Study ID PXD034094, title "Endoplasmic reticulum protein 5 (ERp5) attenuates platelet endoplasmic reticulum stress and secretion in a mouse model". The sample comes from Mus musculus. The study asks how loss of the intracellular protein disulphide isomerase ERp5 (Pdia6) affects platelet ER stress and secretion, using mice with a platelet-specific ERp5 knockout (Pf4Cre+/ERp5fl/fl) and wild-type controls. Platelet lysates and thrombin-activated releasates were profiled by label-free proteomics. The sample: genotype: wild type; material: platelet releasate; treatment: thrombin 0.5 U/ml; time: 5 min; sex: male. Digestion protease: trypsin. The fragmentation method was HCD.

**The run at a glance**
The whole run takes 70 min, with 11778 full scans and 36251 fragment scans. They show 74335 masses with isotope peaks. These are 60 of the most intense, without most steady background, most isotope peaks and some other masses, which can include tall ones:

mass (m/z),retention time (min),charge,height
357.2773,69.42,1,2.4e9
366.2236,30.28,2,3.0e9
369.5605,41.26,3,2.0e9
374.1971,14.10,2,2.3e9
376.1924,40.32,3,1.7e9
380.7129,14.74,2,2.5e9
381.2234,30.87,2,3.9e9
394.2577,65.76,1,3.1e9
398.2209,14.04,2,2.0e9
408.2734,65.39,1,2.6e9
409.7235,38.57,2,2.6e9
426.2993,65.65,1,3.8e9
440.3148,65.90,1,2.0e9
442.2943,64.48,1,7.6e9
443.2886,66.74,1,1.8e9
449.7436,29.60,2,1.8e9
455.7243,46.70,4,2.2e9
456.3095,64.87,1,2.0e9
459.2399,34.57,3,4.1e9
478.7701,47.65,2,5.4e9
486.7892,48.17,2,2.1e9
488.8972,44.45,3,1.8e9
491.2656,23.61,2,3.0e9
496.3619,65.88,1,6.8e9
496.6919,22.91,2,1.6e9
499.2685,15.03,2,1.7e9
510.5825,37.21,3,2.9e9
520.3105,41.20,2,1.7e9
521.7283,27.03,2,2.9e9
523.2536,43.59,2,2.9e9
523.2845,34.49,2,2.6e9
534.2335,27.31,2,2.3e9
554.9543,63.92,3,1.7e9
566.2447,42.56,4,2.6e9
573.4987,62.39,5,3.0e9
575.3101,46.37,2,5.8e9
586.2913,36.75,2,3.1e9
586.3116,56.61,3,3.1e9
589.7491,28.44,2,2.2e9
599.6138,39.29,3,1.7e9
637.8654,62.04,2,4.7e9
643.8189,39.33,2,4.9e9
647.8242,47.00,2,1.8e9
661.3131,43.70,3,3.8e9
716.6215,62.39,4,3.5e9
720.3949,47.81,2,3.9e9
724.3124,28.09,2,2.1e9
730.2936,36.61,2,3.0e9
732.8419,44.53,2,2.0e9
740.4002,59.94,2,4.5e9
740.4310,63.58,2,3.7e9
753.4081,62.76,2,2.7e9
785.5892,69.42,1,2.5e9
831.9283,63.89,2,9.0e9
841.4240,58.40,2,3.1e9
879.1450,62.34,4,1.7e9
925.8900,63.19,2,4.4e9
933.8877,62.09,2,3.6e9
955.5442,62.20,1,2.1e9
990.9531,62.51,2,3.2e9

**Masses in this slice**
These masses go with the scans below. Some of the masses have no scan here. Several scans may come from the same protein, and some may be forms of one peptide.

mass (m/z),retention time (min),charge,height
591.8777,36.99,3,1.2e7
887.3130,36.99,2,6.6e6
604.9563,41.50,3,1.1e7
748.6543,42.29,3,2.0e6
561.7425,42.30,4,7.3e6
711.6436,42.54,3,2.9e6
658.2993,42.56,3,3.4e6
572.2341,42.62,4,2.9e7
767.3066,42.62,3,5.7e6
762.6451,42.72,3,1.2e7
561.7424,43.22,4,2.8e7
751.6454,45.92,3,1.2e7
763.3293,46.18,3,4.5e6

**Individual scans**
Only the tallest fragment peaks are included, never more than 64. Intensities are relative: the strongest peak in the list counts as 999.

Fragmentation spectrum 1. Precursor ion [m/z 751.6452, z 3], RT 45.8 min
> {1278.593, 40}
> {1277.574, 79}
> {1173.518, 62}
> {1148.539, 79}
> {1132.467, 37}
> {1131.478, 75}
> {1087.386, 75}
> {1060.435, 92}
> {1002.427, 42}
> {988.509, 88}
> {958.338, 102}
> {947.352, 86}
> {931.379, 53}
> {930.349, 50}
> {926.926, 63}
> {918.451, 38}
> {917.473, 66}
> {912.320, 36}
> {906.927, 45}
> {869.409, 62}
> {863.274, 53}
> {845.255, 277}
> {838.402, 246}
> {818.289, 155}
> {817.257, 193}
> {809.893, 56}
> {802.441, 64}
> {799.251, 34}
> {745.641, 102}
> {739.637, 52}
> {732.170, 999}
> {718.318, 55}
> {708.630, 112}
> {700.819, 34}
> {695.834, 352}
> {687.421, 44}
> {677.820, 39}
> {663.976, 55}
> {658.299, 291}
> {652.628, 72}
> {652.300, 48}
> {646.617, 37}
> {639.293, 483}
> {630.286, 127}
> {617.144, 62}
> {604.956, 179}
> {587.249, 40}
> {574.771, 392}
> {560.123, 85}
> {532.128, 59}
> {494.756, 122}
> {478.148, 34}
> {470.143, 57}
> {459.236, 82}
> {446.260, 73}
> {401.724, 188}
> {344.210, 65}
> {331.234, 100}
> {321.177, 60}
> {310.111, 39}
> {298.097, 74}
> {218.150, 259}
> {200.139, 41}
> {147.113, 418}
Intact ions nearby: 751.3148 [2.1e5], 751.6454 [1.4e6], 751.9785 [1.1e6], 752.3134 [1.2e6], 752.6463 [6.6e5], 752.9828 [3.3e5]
Potential peptides:
- EC(cam)C(triox)HGDLLEC(cam)ADDRAELAK 0.90
Identified fragments: 147.113 -> y1+, 218.150 -> y2+, 331.234 -> y3+, 687.421 -> y6+, 344.210 -> y6++, 802.441 -> y7+, 401.724 -> y7++, 917.473 -> y8+, 459.236 -> y8++, 988.509 -> y9+, 494.756 -> y9++, 1148.539 -> y10+, 574.771 -> y10++, 1277.574 -> y11+, 639.293 -> y11++, 695.834 -> y12++, 809.893 -> y14++, 838.402 -> y15++, 906.927 -> y16++, 604.956 -> y16+++, 708.630 -> y18+++, 863.274 -> b7+, 200.139 -> y2-H2O+, 630.286 -> y11-H2O++, 560.123 -> b4-H2O+, 617.144 -> b5-H2O+, 732.170 -> b6-H2O+, 845.255 -> b7-H2O+, 958.338 -> b8-H2O+, 1087.386 -> b9-H2O+, 745.641 -> parent-H2O+++

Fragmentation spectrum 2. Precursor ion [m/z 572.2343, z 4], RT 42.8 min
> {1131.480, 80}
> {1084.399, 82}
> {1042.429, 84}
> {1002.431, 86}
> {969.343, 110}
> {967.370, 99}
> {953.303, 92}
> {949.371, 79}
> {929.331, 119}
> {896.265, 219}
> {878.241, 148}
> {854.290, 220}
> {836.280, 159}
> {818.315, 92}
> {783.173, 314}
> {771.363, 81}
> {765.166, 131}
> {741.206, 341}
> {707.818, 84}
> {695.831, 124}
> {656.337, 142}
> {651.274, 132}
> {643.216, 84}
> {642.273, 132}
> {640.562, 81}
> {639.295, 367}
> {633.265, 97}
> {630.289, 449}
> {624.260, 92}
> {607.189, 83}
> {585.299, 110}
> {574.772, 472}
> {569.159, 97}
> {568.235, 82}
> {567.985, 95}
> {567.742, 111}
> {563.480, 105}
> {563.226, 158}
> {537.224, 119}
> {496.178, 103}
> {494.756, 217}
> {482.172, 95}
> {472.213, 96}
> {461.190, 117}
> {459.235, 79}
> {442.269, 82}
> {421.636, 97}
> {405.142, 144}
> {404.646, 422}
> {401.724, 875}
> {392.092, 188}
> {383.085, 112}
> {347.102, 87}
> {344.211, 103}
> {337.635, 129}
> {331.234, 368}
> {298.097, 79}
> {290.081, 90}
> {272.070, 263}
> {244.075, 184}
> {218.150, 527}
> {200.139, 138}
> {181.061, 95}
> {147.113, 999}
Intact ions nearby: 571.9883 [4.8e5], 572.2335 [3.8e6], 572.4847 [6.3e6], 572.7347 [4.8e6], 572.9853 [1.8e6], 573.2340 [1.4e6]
Relative to scan 1, this peptide measures about 32.99 Da heavier. Recurring here: that scan's y3+, y6++, y7++, y8++, y9++, y10++, y11++ and y12++. Shifted by that mass: scan 1's b7+ to 896.265.
Potential peptides:
- EC(cam)C(cam)HGDLLEC(cam)ADDRAELAK + an aluminium ion in place of three protons (+23.958 Da) (site open) 0.90
Identified fragments: 147.113 -> y1+, 218.150 -> y2+, 331.234 -> y3+, 344.211 -> y6++, 401.724 -> y7++, 459.235 -> y8++, 494.756 -> y9++, 574.772 -> y10++, 639.295 -> y11++, 695.831 -> y12++, 290.081 -> b2+, 783.173 -> b6+, 392.092 -> b6++, 896.265 -> b7+, 200.139 -> y2-H2O+, 442.269 -> y4-H2O+, 630.289 -> y11-H2O++, 272.070 -> b2-H2O+, 569.159 -> b4-H2O+, 765.166 -> b6-H2O+, 383.085 -> b6-H2O++, 878.241 -> b7-H2O+, 969.343 -> b16-H2O++, 298.097 -> internal-C(cam)H, 347.102 -> internal-C(cam)AD, 472.213 -> internal-DRAE

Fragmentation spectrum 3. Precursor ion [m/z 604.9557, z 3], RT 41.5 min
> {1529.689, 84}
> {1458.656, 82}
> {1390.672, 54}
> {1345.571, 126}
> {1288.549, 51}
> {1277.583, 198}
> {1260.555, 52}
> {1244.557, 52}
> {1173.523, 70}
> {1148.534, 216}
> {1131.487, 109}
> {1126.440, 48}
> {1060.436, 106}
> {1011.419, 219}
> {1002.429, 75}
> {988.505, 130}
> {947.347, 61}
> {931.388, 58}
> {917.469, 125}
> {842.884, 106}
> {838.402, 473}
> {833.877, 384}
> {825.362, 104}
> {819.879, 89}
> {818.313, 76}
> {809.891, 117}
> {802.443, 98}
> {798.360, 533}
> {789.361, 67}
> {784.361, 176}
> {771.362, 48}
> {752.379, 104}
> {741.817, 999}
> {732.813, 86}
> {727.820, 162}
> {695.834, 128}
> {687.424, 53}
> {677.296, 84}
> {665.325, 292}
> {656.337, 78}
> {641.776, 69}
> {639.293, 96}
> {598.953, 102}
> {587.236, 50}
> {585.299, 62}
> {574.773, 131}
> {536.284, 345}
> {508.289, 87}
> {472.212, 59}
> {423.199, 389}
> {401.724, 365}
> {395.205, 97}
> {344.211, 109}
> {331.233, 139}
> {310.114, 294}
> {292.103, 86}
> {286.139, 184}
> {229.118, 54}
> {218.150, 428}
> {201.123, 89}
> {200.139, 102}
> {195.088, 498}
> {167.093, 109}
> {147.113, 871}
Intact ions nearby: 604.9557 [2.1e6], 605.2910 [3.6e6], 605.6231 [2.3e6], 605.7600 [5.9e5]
Compared with scan 1, this peptide measures about 440.07 Da lighter. Shared peaks include that scan's y9+, y10+, y10++, y11+, y11++, y12++, y14++ and y15++. Shifted by that mass: scan 1's b7+ to 423.199 (b4+ here).
Potential peptides:
- HGDLLEC(cam)ADDRAELAK 0.99
Identified fragments: 147.113 -> y1+, 218.150 -> y2+, 331.233 -> y3+, 344.211 -> y6++, 802.443 -> y7+, 401.724 -> y7++, 917.469 -> y8+, 988.505 -> y9+, 1148.534 -> y10+, 574.773 -> y10++, 1277.583 -> y11+, 639.293 -> y11++, 1390.672 -> y12+, 695.834 -> y12++, 752.379 -> y13++, 809.891 -> y14++, 838.402 -> y15++, 195.088 -> b2+, 310.114 -> b3+, 423.199 -> b4+, 536.284 -> b5+, 665.325 -> b6+, 825.362 -> b7+, 1011.419 -> b9+, 1126.440 -> b10+, 641.776 -> b11++, 677.296 -> b12++, 741.817 -> b13++, 798.360 -> b14++, 833.877 -> b15++, 200.139 -> y2-H2O+, 201.123 -> y2-NH3+, 1260.555 -> y11-NH3+, 292.103 -> b3-H2O+, 732.813 -> b13-H2O++, 789.361 -> b14-H2O++, 167.093 -> a2+, 395.205 -> a4+, 508.289 -> a5+, 598.953 -> parent-H2O+++, 229.118 -> internal-DL, 286.139 -> internal-GDL, 472.212 -> internal-DRAE

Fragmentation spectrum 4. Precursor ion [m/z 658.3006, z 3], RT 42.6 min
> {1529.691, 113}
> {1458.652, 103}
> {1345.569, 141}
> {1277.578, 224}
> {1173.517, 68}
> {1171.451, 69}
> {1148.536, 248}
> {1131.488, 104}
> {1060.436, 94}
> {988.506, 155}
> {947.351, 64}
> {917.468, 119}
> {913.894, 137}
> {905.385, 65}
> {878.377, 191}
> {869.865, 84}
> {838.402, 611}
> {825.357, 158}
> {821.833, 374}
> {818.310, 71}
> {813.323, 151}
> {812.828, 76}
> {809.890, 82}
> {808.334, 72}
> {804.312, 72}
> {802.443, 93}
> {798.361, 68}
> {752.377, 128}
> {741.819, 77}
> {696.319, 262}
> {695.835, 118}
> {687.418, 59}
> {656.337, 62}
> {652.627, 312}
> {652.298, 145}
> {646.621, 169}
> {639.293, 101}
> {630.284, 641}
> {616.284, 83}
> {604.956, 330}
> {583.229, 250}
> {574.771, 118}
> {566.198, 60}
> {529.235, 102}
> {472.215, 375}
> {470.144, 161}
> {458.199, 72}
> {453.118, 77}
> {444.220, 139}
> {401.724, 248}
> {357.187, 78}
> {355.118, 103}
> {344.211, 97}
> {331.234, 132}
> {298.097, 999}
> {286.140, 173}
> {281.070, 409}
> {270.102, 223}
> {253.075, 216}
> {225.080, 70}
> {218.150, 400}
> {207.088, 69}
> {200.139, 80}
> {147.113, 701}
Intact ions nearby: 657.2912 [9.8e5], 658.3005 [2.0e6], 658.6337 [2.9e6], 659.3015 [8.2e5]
Relative to scan 3, this peptide measures about 160.03 Da heavier. Recurring here: that scan's y10+, y10++, y11+, y11++, y12++, y13++, y14++ and y15++. Moved by the same mass: that scan's b2+ to 355.118 (b3+ here), b3+ to 470.144 (b4+ here), b4+ to 583.229 (b5+ here), b5+ to 696.319 (b6+ here), b6+ to 825.357 (b7+ here).
Potential peptides:
- C(cam)HGDLLEC(cam)ADDRAELAK 0.99
Identified fragments: 147.113 -> y1+, 218.150 -> y2+, 331.234 -> y3+, 687.418 -> y6+, 344.211 -> y6++, 802.443 -> y7+, 401.724 -> y7++, 917.468 -> y8+, 988.506 -> y9+, 1148.536 -> y10+, 574.771 -> y10++, 1277.578 -> y11+, 639.293 -> y11++, 695.835 -> y12++, 752.377 -> y13++, 809.890 -> y14++, 838.402 -> y15++, 604.956 -> y16+++, 298.097 -> b2+, 355.118 -> b3+, 470.144 -> b4+, 583.229 -> b5+, 696.319 -> b6+, 825.357 -> b7+, 1171.451 -> b10+, 821.833 -> b14++, 878.377 -> b15++, 913.894 -> b16++, 200.139 -> y2-H2O+, 630.284 -> y11-H2O++, 812.828 -> b14-H2O++, 813.323 -> b14-NH3++, 869.865 -> b15-NH3++, 905.385 -> b16-NH3++, 270.102 -> a2+, 652.298 -> parent-H2O+++, 652.627 -> parent-NH3+++, 286.140 -> internal-GDL, 357.187 -> internal-RAE, 458.199 -> internal-ADDR, 472.215 -> internal-DRAE

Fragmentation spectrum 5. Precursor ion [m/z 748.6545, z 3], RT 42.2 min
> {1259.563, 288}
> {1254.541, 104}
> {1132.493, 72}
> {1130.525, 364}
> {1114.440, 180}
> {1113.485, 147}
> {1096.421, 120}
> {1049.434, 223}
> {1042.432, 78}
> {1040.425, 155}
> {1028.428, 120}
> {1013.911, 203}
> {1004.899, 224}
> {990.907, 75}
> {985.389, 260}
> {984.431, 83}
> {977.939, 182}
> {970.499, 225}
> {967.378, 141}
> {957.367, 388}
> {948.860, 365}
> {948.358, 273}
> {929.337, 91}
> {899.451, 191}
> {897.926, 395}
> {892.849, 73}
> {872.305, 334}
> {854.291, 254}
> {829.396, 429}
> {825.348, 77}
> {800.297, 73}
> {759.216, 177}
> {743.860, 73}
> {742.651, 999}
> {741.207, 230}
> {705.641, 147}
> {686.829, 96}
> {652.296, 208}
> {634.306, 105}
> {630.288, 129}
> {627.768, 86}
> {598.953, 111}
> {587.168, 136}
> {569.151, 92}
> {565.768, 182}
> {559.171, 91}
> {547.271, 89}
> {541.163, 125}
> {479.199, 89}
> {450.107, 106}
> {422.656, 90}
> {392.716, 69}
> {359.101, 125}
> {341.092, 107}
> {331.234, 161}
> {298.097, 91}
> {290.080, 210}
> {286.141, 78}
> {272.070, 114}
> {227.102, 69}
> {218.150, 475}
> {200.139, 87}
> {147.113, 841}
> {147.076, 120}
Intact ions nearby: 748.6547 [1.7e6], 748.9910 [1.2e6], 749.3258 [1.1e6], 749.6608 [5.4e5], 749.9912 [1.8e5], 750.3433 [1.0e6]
Compared with scan 1, this peptide measures about 8.97 Da lighter. The peaks in common include scan 1's y1+, y2+ and y3+. Moved by the same mass, divided by the ion's charge: scan 1's y18+++ to 705.641.
Potential peptides:
- EC(cam)C(cam)HGDLLEC(cam)ADD(-h2o)RAELAK 0.55
- EC(cam)C(cam)HGDLLEC(cam)ADDRAE(-h2o)LAK 0.20
- EC(cam)C(cam)HGDLLEC(cam)AD(-h2o)DRAELAK 0.10
Too few site-determining ions to place the modification firmly.
Identified fragments for the leading candidate: 147.113 -> y1+, 218.150 -> y2+, 331.234 -> y3+, 392.716 -> y7++, 899.451 -> y8+, 970.499 -> y9+, 1130.525 -> y10+, 565.768 -> y10++, 1259.563 -> y11+, 630.288 -> y11++, 686.829 -> y12++, 829.396 -> y15++, 897.926 -> y16++, 598.953 -> y16+++, 977.939 -> y17++, 652.296 -> y17+++, 705.641 -> y18+++, 290.080 -> b2+, 450.107 -> b3+, 587.168 -> b4+, 759.216 -> b6+, 872.305 -> b7+, 985.389 -> b8+, 1114.440 -> b9+, 892.849 -> b15++, 957.367 -> b16++, 1013.911 -> b17++, 1049.434 -> b18++, 200.139 -> y2-H2O+, 1113.485 -> y10-NH3+, 272.070 -> b2-H2O+, 569.151 -> b4-H2O+, 741.207 -> b6-H2O+, 854.291 -> b7-H2O+, 967.378 -> b8-H2O+, 1096.421 -> b9-H2O+, 948.358 -> b16-H2O++, 948.860 -> b16-NH3++, 1004.899 -> b17-H2O++, 1040.425 -> b18-H2O++, 559.171 -> a4+, 742.651 -> parent-H2O+++, 286.141 -> internal-GDL, 298.097 -> internal-C(cam)H

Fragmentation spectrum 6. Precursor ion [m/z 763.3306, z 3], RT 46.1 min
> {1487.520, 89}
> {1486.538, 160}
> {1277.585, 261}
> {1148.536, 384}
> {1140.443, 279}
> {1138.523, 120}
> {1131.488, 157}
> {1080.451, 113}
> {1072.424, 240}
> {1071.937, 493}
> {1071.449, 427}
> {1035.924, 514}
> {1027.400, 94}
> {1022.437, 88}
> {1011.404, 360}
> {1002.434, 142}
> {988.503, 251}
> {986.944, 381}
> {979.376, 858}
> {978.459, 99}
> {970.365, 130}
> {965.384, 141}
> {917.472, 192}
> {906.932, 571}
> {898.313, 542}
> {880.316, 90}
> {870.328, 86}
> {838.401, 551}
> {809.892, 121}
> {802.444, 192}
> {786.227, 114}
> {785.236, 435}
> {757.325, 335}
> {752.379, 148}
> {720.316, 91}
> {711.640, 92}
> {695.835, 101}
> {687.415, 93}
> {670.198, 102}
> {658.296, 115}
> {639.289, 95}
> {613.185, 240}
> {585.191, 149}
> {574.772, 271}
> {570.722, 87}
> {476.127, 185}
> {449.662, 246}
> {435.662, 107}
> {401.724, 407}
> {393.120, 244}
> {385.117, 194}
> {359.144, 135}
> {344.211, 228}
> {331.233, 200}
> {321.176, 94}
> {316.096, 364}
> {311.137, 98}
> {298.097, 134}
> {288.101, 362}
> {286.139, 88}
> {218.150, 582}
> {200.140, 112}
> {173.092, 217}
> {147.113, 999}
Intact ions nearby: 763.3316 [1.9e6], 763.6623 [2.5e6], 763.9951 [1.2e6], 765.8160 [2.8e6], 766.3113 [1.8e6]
Compared with scan 2, the neutral mass is about 2.06 Da heavier. Shared peaks include that scan's y1+, y2+, y3+, y6++, y7++, y10++, y11++ and y12++. Moved by the same mass, divided by the ion's charge: that scan's b6+ to 785.236, b6++ to 393.120, b7+ to 898.313.
Potential peptides:
- (+26)-EC(cam)C(cam)HGDLLEC(cam)ADDRAELAK 0.90
Identified fragments: 147.113 -> y1+, 218.150 -> y2+, 331.233 -> y3+, 687.415 -> y6+, 344.211 -> y6++, 802.444 -> y7+, 401.724 -> y7++, 917.472 -> y8+, 988.503 -> y9+, 1148.536 -> y10+, 574.772 -> y10++, 1277.585 -> y11+, 639.289 -> y11++, 695.835 -> y12++, 752.379 -> y13++, 809.892 -> y14++, 838.401 -> y15++, 906.932 -> y16++, 986.944 -> y17++, 658.296 -> y17+++, 711.640 -> y18+++, 316.096 -> b2+, 476.127 -> b3+, 613.185 -> b4+, 785.236 -> b6+, 393.120 -> b6++, 898.313 -> b7+, 449.662 -> b7++, 1011.404 -> b8+, 1140.443 -> b9+, 570.722 -> b9++, 1486.538 -> b12+, 979.376 -> b16++, 1035.924 -> b17++, 1071.449 -> b18++, 200.140 -> y2-H2O+, 880.316 -> b7-H2O+, 870.328 -> b14-H2O++, 970.365 -> b16-H2O++, 1027.400 -> b17-NH3++, 288.101 -> a2+, 585.191 -> a4+, 757.325 -> parent-H2O+++, 286.139 -> internal-GDL, 298.097 -> internal-C(cam)H

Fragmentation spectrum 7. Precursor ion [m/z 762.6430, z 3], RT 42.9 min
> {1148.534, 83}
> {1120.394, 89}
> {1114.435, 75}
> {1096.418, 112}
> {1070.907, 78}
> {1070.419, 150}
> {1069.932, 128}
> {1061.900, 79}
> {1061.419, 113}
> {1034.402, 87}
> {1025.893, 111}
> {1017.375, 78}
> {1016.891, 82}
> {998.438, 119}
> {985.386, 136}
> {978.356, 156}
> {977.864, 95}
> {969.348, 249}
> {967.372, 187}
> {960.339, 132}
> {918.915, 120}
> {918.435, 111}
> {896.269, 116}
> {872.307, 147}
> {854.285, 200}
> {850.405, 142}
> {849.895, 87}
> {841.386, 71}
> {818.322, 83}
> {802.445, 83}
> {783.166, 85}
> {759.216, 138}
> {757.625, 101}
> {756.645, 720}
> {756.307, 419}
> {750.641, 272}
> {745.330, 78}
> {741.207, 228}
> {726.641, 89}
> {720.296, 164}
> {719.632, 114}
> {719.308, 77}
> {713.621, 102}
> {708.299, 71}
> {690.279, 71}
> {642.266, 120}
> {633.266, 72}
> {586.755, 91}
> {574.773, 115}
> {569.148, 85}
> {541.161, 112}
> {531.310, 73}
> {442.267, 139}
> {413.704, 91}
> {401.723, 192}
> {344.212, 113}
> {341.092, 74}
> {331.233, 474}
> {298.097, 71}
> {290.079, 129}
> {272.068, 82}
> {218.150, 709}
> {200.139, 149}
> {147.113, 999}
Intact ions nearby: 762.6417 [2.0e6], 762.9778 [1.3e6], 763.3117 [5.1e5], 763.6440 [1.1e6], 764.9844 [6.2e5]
The same neutral mass as scan 2, at another charge and at about the same time. A modification may sit on another residue here, which would move the fragments between the two sites. Shared peaks include scan 2's b2+, y1+, y2+, y3+, y6++, y7++ and y10++.
Potential peptides:
- EC(cam)C(cam)HGDLLEC(cam)ADDRAELAK with an aluminium ion in place of three protons (+23.958 Da); the site is not settled 0.90
Identified fragments: 147.113 -> y1+, 218.150 -> y2+, 331.233 -> y3+, 531.310 -> y5+, 344.212 -> y6++, 802.445 -> y7+, 401.723 -> y7++, 1148.534 -> y10+, 574.773 -> y10++, 918.915 -> y16++, 719.632 -> y18+++, 290.079 -> b2+, 759.216 -> b6+, 872.307 -> b7+, 985.386 -> b8+, 978.356 -> b16++, 1070.419 -> b18++, 200.139 -> y2-H2O+, 442.267 -> y4-H2O+, 642.266 -> y11-H2O++, 841.386 -> y15-H2O++, 1069.932 -> y18-H2O++, 272.068 -> b2-H2O+, 741.207 -> b6-H2O+, 854.285 -> b7-H2O+, 967.372 -> b8-H2O+, 1120.394 -> b9-H2O+, 969.348 -> b16-H2O++, 1025.893 -> b17-H2O++, 1061.419 -> b18-H2O++, 1061.900 -> b18-NH3++, 756.645 -> parent-H2O+++, 298.097 -> internal-C(cam)H

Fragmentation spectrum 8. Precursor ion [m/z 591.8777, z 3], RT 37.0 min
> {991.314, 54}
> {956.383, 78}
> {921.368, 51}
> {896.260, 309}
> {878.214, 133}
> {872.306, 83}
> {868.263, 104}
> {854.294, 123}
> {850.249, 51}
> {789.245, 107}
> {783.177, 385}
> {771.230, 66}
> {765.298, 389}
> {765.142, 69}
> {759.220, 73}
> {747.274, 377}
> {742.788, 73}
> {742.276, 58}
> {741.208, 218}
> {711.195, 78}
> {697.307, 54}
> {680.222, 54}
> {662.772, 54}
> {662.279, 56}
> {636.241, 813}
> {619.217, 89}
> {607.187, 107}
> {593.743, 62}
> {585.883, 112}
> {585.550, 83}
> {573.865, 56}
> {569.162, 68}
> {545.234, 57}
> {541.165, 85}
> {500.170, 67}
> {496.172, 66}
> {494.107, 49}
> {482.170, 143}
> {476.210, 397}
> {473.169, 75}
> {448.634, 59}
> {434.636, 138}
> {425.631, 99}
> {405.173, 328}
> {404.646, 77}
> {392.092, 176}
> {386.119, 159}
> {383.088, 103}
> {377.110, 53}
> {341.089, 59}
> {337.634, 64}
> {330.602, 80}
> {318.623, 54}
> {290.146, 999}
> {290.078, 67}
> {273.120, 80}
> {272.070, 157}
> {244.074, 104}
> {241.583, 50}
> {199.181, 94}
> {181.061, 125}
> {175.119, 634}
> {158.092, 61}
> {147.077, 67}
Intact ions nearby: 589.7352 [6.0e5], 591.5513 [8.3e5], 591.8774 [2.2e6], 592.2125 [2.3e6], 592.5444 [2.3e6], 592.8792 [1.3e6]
Relative to scan 7, the neutral mass is about 512.30 Da lighter. Recurring here: scan 7's b2+. Moved by the same mass, divided by the ion's charge: that scan's y7+ to 290.146 (y2+ here), y10+ to 636.241 (y5+ here), y10++ to 318.623 (y5++ here).
Potential peptides:
- EC(cam)C(cam)HGDLLEC(cam)ADDR with an aluminium ion in place of three protons (+23.958 Da); the site is not settled 0.90
Identified fragments: 175.119 -> y1+, 290.146 -> y2+, 405.173 -> y3+, 476.210 -> y4+, 636.241 -> y5+, 318.623 -> y5++, 290.078 -> b2+, 783.177 -> b6+, 392.092 -> b6++, 896.260 -> b7+, 448.634 -> b7++, 158.092 -> y1-NH3+, 273.120 -> y2-NH3+, 619.217 -> y5-NH3+, 747.274 -> y6-H2O+, 272.070 -> b2-H2O+, 569.162 -> b4-H2O+, 383.088 -> b6-H2O++, 496.172 -> b8-H2O++, 868.263 -> a7+, 494.107 -> internal-C(cam)HGD(al)

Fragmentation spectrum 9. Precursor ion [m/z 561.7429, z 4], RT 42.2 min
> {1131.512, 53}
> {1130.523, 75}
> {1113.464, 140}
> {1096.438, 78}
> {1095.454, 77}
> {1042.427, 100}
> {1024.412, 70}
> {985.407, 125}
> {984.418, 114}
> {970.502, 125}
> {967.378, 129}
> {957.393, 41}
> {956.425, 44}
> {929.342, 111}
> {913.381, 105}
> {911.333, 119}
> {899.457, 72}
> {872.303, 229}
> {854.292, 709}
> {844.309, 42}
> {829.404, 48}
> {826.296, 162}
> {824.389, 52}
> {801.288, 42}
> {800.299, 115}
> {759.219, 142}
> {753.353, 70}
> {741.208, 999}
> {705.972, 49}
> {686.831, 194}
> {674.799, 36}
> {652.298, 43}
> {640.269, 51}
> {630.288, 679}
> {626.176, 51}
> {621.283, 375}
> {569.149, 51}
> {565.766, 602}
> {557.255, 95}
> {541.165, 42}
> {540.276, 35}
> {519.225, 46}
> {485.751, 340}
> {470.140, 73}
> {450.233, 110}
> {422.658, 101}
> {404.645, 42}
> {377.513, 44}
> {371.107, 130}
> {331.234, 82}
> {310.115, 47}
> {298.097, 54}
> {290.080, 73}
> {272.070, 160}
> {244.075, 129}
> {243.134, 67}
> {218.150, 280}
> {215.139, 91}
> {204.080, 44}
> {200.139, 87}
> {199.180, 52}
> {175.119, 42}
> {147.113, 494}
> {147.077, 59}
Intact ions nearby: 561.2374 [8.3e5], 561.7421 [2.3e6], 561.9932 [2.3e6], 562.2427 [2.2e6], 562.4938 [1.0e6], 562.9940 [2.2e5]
Potential peptides:
- EC(cam)C(cam)HGDLLEC(cam)ADD(-h2o)RAELAK 0.30
- EC(cam)C(cam)HGDLLEC(cam)AD(-h2o)DRAELAK 0.30
- EC(cam)C(cam)HGDLLEC(cam)ADDRAE(-h2o)LAK 0.25
Too few site-determining ions to place the modification firmly.
Identified fragments for the leading candidate: 147.113 -> y1+, 218.150 -> y2+, 331.234 -> y3+, 899.457 -> y8+, 450.233 -> y8++, 970.502 -> y9+, 485.751 -> y9++, 1130.523 -> y10+, 565.766 -> y10++, 377.513 -> y10+++, 630.288 -> y11++, 686.831 -> y12++, 829.404 -> y15++, 652.298 -> y17+++, 290.080 -> b2+, 759.219 -> b6+, 872.303 -> b7+, 200.139 -> y2-H2O+, 557.255 -> y10-NH3++, 621.283 -> y11-H2O++, 272.070 -> b2-H2O+, 626.176 -> b5-H2O+, 741.208 -> b6-H2O+, 371.107 -> b6-H2O++, 854.292 -> b7-H2O+, 967.378 -> b8-H2O+, 844.309 -> a7+, 215.139 -> internal-LE-CO, 243.134 -> internal-LE, 298.097 -> internal-C(cam)H, 310.115 -> internal-HGD

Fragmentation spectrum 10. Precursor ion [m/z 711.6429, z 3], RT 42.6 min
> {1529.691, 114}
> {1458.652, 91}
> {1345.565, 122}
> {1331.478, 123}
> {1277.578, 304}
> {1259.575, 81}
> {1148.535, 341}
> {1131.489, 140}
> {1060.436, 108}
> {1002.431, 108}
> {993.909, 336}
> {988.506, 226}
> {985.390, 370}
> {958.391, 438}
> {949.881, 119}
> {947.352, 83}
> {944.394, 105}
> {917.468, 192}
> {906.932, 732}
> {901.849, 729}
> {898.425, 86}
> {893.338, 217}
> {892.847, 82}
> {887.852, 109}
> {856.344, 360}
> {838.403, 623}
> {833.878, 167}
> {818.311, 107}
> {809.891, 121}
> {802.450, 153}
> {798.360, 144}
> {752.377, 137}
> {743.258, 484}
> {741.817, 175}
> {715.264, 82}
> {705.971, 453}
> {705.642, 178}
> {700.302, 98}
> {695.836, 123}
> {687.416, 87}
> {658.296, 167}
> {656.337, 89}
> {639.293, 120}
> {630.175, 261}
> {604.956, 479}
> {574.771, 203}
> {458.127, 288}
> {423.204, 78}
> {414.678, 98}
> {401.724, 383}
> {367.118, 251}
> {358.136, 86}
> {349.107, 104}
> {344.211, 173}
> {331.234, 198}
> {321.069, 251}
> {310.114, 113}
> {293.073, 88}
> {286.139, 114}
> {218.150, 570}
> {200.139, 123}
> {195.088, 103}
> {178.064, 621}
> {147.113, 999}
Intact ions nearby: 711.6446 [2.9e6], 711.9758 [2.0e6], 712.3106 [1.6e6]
Relative to scan 4, the neutral mass is about 160.03 Da heavier. The two peak together, so the shorter may have broken off the longer in the ion source. Shared peaks include scan 4's y10++, y11+, y11++, y12++, y13++, y14++, y15++ and y16+++. Moved by the same mass: that scan's b2+ to 458.127 (b3+ here), b4+ to 630.175 (b5+ here), b5+ to 743.258 (b6+ here), b6+ to 856.344 (b7+ here), b7+ to 985.390 (b8+ here).
Potential peptides:
- C(cam)C(cam)HGDLLEC(cam)ADDRAELAK 0.99
Identified fragments: 147.113 -> y1+, 218.150 -> y2+, 331.234 -> y3+, 687.416 -> y6+, 344.211 -> y6++, 802.450 -> y7+, 401.724 -> y7++, 917.468 -> y8+, 988.506 -> y9+, 1148.535 -> y10+, 574.771 -> y10++, 1277.578 -> y11+, 639.293 -> y11++, 695.836 -> y12++, 752.377 -> y13++, 809.891 -> y14++, 838.403 -> y15++, 906.932 -> y16++, 604.956 -> y16+++, 658.296 -> y17+++, 321.069 -> b2+, 458.127 -> b3+, 630.175 -> b5+, 743.258 -> b6+, 856.344 -> b7+, 985.390 -> b8+, 1331.478 -> b11+, 901.849 -> b15++, 958.391 -> b16++, 993.909 -> b17++, 200.139 -> y2-H2O+, 1259.575 -> y11-H2O+, 898.425 -> y16-NH3++, 892.847 -> b15-H2O++, 893.338 -> b15-NH3++, 949.881 -> b16-NH3++, 293.073 -> a2+, 715.264 -> a6+, 705.642 -> parent-H2O+++, 705.971 -> parent-NH3+++, 195.088 -> internal-HG, 286.139 -> internal-GDL, 310.114 -> internal-HGD

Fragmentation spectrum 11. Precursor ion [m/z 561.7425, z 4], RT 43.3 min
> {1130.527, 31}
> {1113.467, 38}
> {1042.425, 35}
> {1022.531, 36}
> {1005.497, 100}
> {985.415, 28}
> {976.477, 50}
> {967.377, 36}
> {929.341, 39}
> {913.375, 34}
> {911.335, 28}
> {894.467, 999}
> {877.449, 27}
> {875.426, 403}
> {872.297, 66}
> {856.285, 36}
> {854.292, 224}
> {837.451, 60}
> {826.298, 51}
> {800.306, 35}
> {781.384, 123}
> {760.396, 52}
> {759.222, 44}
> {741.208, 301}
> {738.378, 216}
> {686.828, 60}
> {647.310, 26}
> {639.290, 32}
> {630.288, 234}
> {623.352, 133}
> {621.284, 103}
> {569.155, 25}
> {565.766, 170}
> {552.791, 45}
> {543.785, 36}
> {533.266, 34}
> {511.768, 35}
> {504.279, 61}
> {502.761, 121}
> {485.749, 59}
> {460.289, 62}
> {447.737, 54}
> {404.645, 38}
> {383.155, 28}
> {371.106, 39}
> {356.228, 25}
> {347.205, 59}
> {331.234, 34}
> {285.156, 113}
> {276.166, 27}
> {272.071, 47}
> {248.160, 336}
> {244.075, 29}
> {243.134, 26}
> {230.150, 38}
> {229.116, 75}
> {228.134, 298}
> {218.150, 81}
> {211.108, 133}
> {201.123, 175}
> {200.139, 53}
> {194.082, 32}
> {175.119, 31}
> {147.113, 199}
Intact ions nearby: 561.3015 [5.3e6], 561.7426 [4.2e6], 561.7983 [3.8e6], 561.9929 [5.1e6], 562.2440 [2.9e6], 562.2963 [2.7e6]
Potential peptides:
- EC(cam)C(cam)HGDLLEC(cam)AD(-h2o)DRAELAK 0.15
- EC(cam)C(cam)HGDLLEC(cam)ADD(-h2o)RAELAK 0.15
- EC(cam)C(cam)HGDLLEC(cam)ADDRAE(-h2o)LAK 0.10
Too few site-determining ions to place the modification firmly.
Identified fragments for the leading candidate: 147.113 -> y1+, 218.150 -> y2+, 331.234 -> y3+, 485.749 -> y9++, 1130.527 -> y10+, 565.766 -> y10++, 630.288 -> y11++, 686.828 -> y12++, 759.222 -> b6+, 872.297 -> b7+, 200.139 -> y2-H2O+, 201.123 -> y2-NH3+, 621.284 -> y11-H2O++, 272.071 -> b2-H2O+, 569.155 -> b4-H2O+, 741.208 -> b6-H2O+, 371.106 -> b6-H2O++, 854.292 -> b7-H2O+, 967.377 -> b8-H2O+

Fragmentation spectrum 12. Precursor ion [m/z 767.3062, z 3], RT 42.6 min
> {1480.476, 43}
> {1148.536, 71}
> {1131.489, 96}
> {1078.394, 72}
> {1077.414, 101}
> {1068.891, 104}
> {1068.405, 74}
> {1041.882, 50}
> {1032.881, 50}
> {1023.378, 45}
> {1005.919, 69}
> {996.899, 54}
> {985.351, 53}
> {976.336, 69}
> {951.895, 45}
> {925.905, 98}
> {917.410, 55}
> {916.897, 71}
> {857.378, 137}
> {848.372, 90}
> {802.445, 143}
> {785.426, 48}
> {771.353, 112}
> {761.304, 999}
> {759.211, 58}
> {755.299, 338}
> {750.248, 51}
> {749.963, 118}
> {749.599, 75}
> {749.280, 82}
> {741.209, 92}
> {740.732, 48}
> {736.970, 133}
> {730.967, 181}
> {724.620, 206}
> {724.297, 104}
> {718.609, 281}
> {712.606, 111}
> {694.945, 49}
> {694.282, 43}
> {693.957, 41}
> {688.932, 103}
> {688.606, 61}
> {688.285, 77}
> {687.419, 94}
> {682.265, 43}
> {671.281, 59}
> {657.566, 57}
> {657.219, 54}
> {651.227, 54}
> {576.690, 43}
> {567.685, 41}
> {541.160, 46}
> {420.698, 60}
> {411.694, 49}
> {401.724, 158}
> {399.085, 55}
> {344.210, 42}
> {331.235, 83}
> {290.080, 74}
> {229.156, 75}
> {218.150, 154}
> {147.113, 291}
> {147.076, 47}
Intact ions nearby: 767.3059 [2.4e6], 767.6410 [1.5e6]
Compared with scan 6, this peptide measures about 11.93 Da heavier. The peaks in common include that scan's y1+, y2+, y3+, y6+, y6++, y7+, y7++ and y10+. Moved by the same mass, divided by the ion's charge: scan 6's b6++ to 399.085, b9++ to 576.690, b16++ to 985.351, b17++ to 1041.882, b18++ to 1077.414.
Potential peptides:
- EC(cam)C(cam)HGDLLEC(cam)ADDRAELAK and a calcium ion in place of two protons (+37.947 Da), position not fixed by the fragments 0.90
Identified fragments: 147.113 -> y1+, 218.150 -> y2+, 331.235 -> y3+, 687.419 -> y6+, 344.210 -> y6++, 802.445 -> y7+, 401.724 -> y7++, 1148.536 -> y10+, 857.378 -> y15++, 925.905 -> y16++, 1005.919 -> y17++, 724.297 -> y18+++, 290.080 -> b2+, 399.085 -> b6++, 576.690 -> b9++, 985.351 -> b16++, 1041.882 -> b17++, 1077.414 -> b18++, 785.426 -> y7-NH3+, 848.372 -> y15-H2O++, 916.897 -> y16-H2O++, 567.685 -> b9-H2O++, 1480.476 -> b12-H2O+, 740.732 -> b12-H2O++, 976.336 -> b16-H2O++, 1032.881 -> b17-H2O++, 1068.405 -> b18-H2O++, 1068.891 -> b18-NH3++, 761.304 -> parent-H2O+++

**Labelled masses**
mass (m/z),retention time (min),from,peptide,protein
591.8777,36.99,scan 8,EC(cam)C(cam)HGDLLEC(cam)ADDR with an aluminium ion in place of three protons (+23.958 Da) (unlocalised),Alb
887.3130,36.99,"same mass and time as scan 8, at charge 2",EC(cam)C(cam)HGDLLEC(cam)ADDR + an aluminium ion in place of three protons (+23.958 Da) (site open),Alb
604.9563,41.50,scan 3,HGDLLEC(cam)ADDRAELAK,Alb
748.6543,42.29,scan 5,EC(cam)C(cam)HGDLLEC(cam)ADD(-h2o)RAELAK (site uncertain),Alb
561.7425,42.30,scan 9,EC(cam)C(cam)HGDLLEC(cam)ADD(-h2o)RAELAK (site uncertain),Alb
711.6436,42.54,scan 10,C(cam)C(cam)HGDLLEC(cam)ADDRAELAK,Alb
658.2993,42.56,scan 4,C(cam)HGDLLEC(cam)ADDRAELAK,Alb
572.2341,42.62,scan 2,"EC(cam)C(cam)HGDLLEC(cam)ADDRAELAK and an aluminium ion in place of three protons (+23.958 Da), position not fixed by the fragments",Alb
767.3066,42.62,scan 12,EC(cam)C(cam)HGDLLEC(cam)ADDRAELAK + a calcium ion in place of two protons (+37.947 Da) (site open),Alb
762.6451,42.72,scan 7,"EC(cam)C(cam)HGDLLEC(cam)ADDRAELAK plus an aluminium ion in place of three protons (+23.958 Da), site not determined",Alb
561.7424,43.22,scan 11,EC(cam)C(cam)HGDLLEC(cam)AD(-h2o)DRAELAK (only a guess),"Alb, if the peptide is right"
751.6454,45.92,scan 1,EC(cam)C(triox)HGDLLEC(cam)ADDRAELAK,Alb
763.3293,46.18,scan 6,(+26)-EC(cam)C(cam)HGDLLEC(cam)ADDRAELAK,Alb

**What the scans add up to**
- Scans 1, 2, 3, 4, 5, 6, 7, 8, 9, 10 and 12: 5 peptides of Albumin (Alb, P07724). These scans cover residues 268-286 of its 608 residues. Scan 11 may belong here too.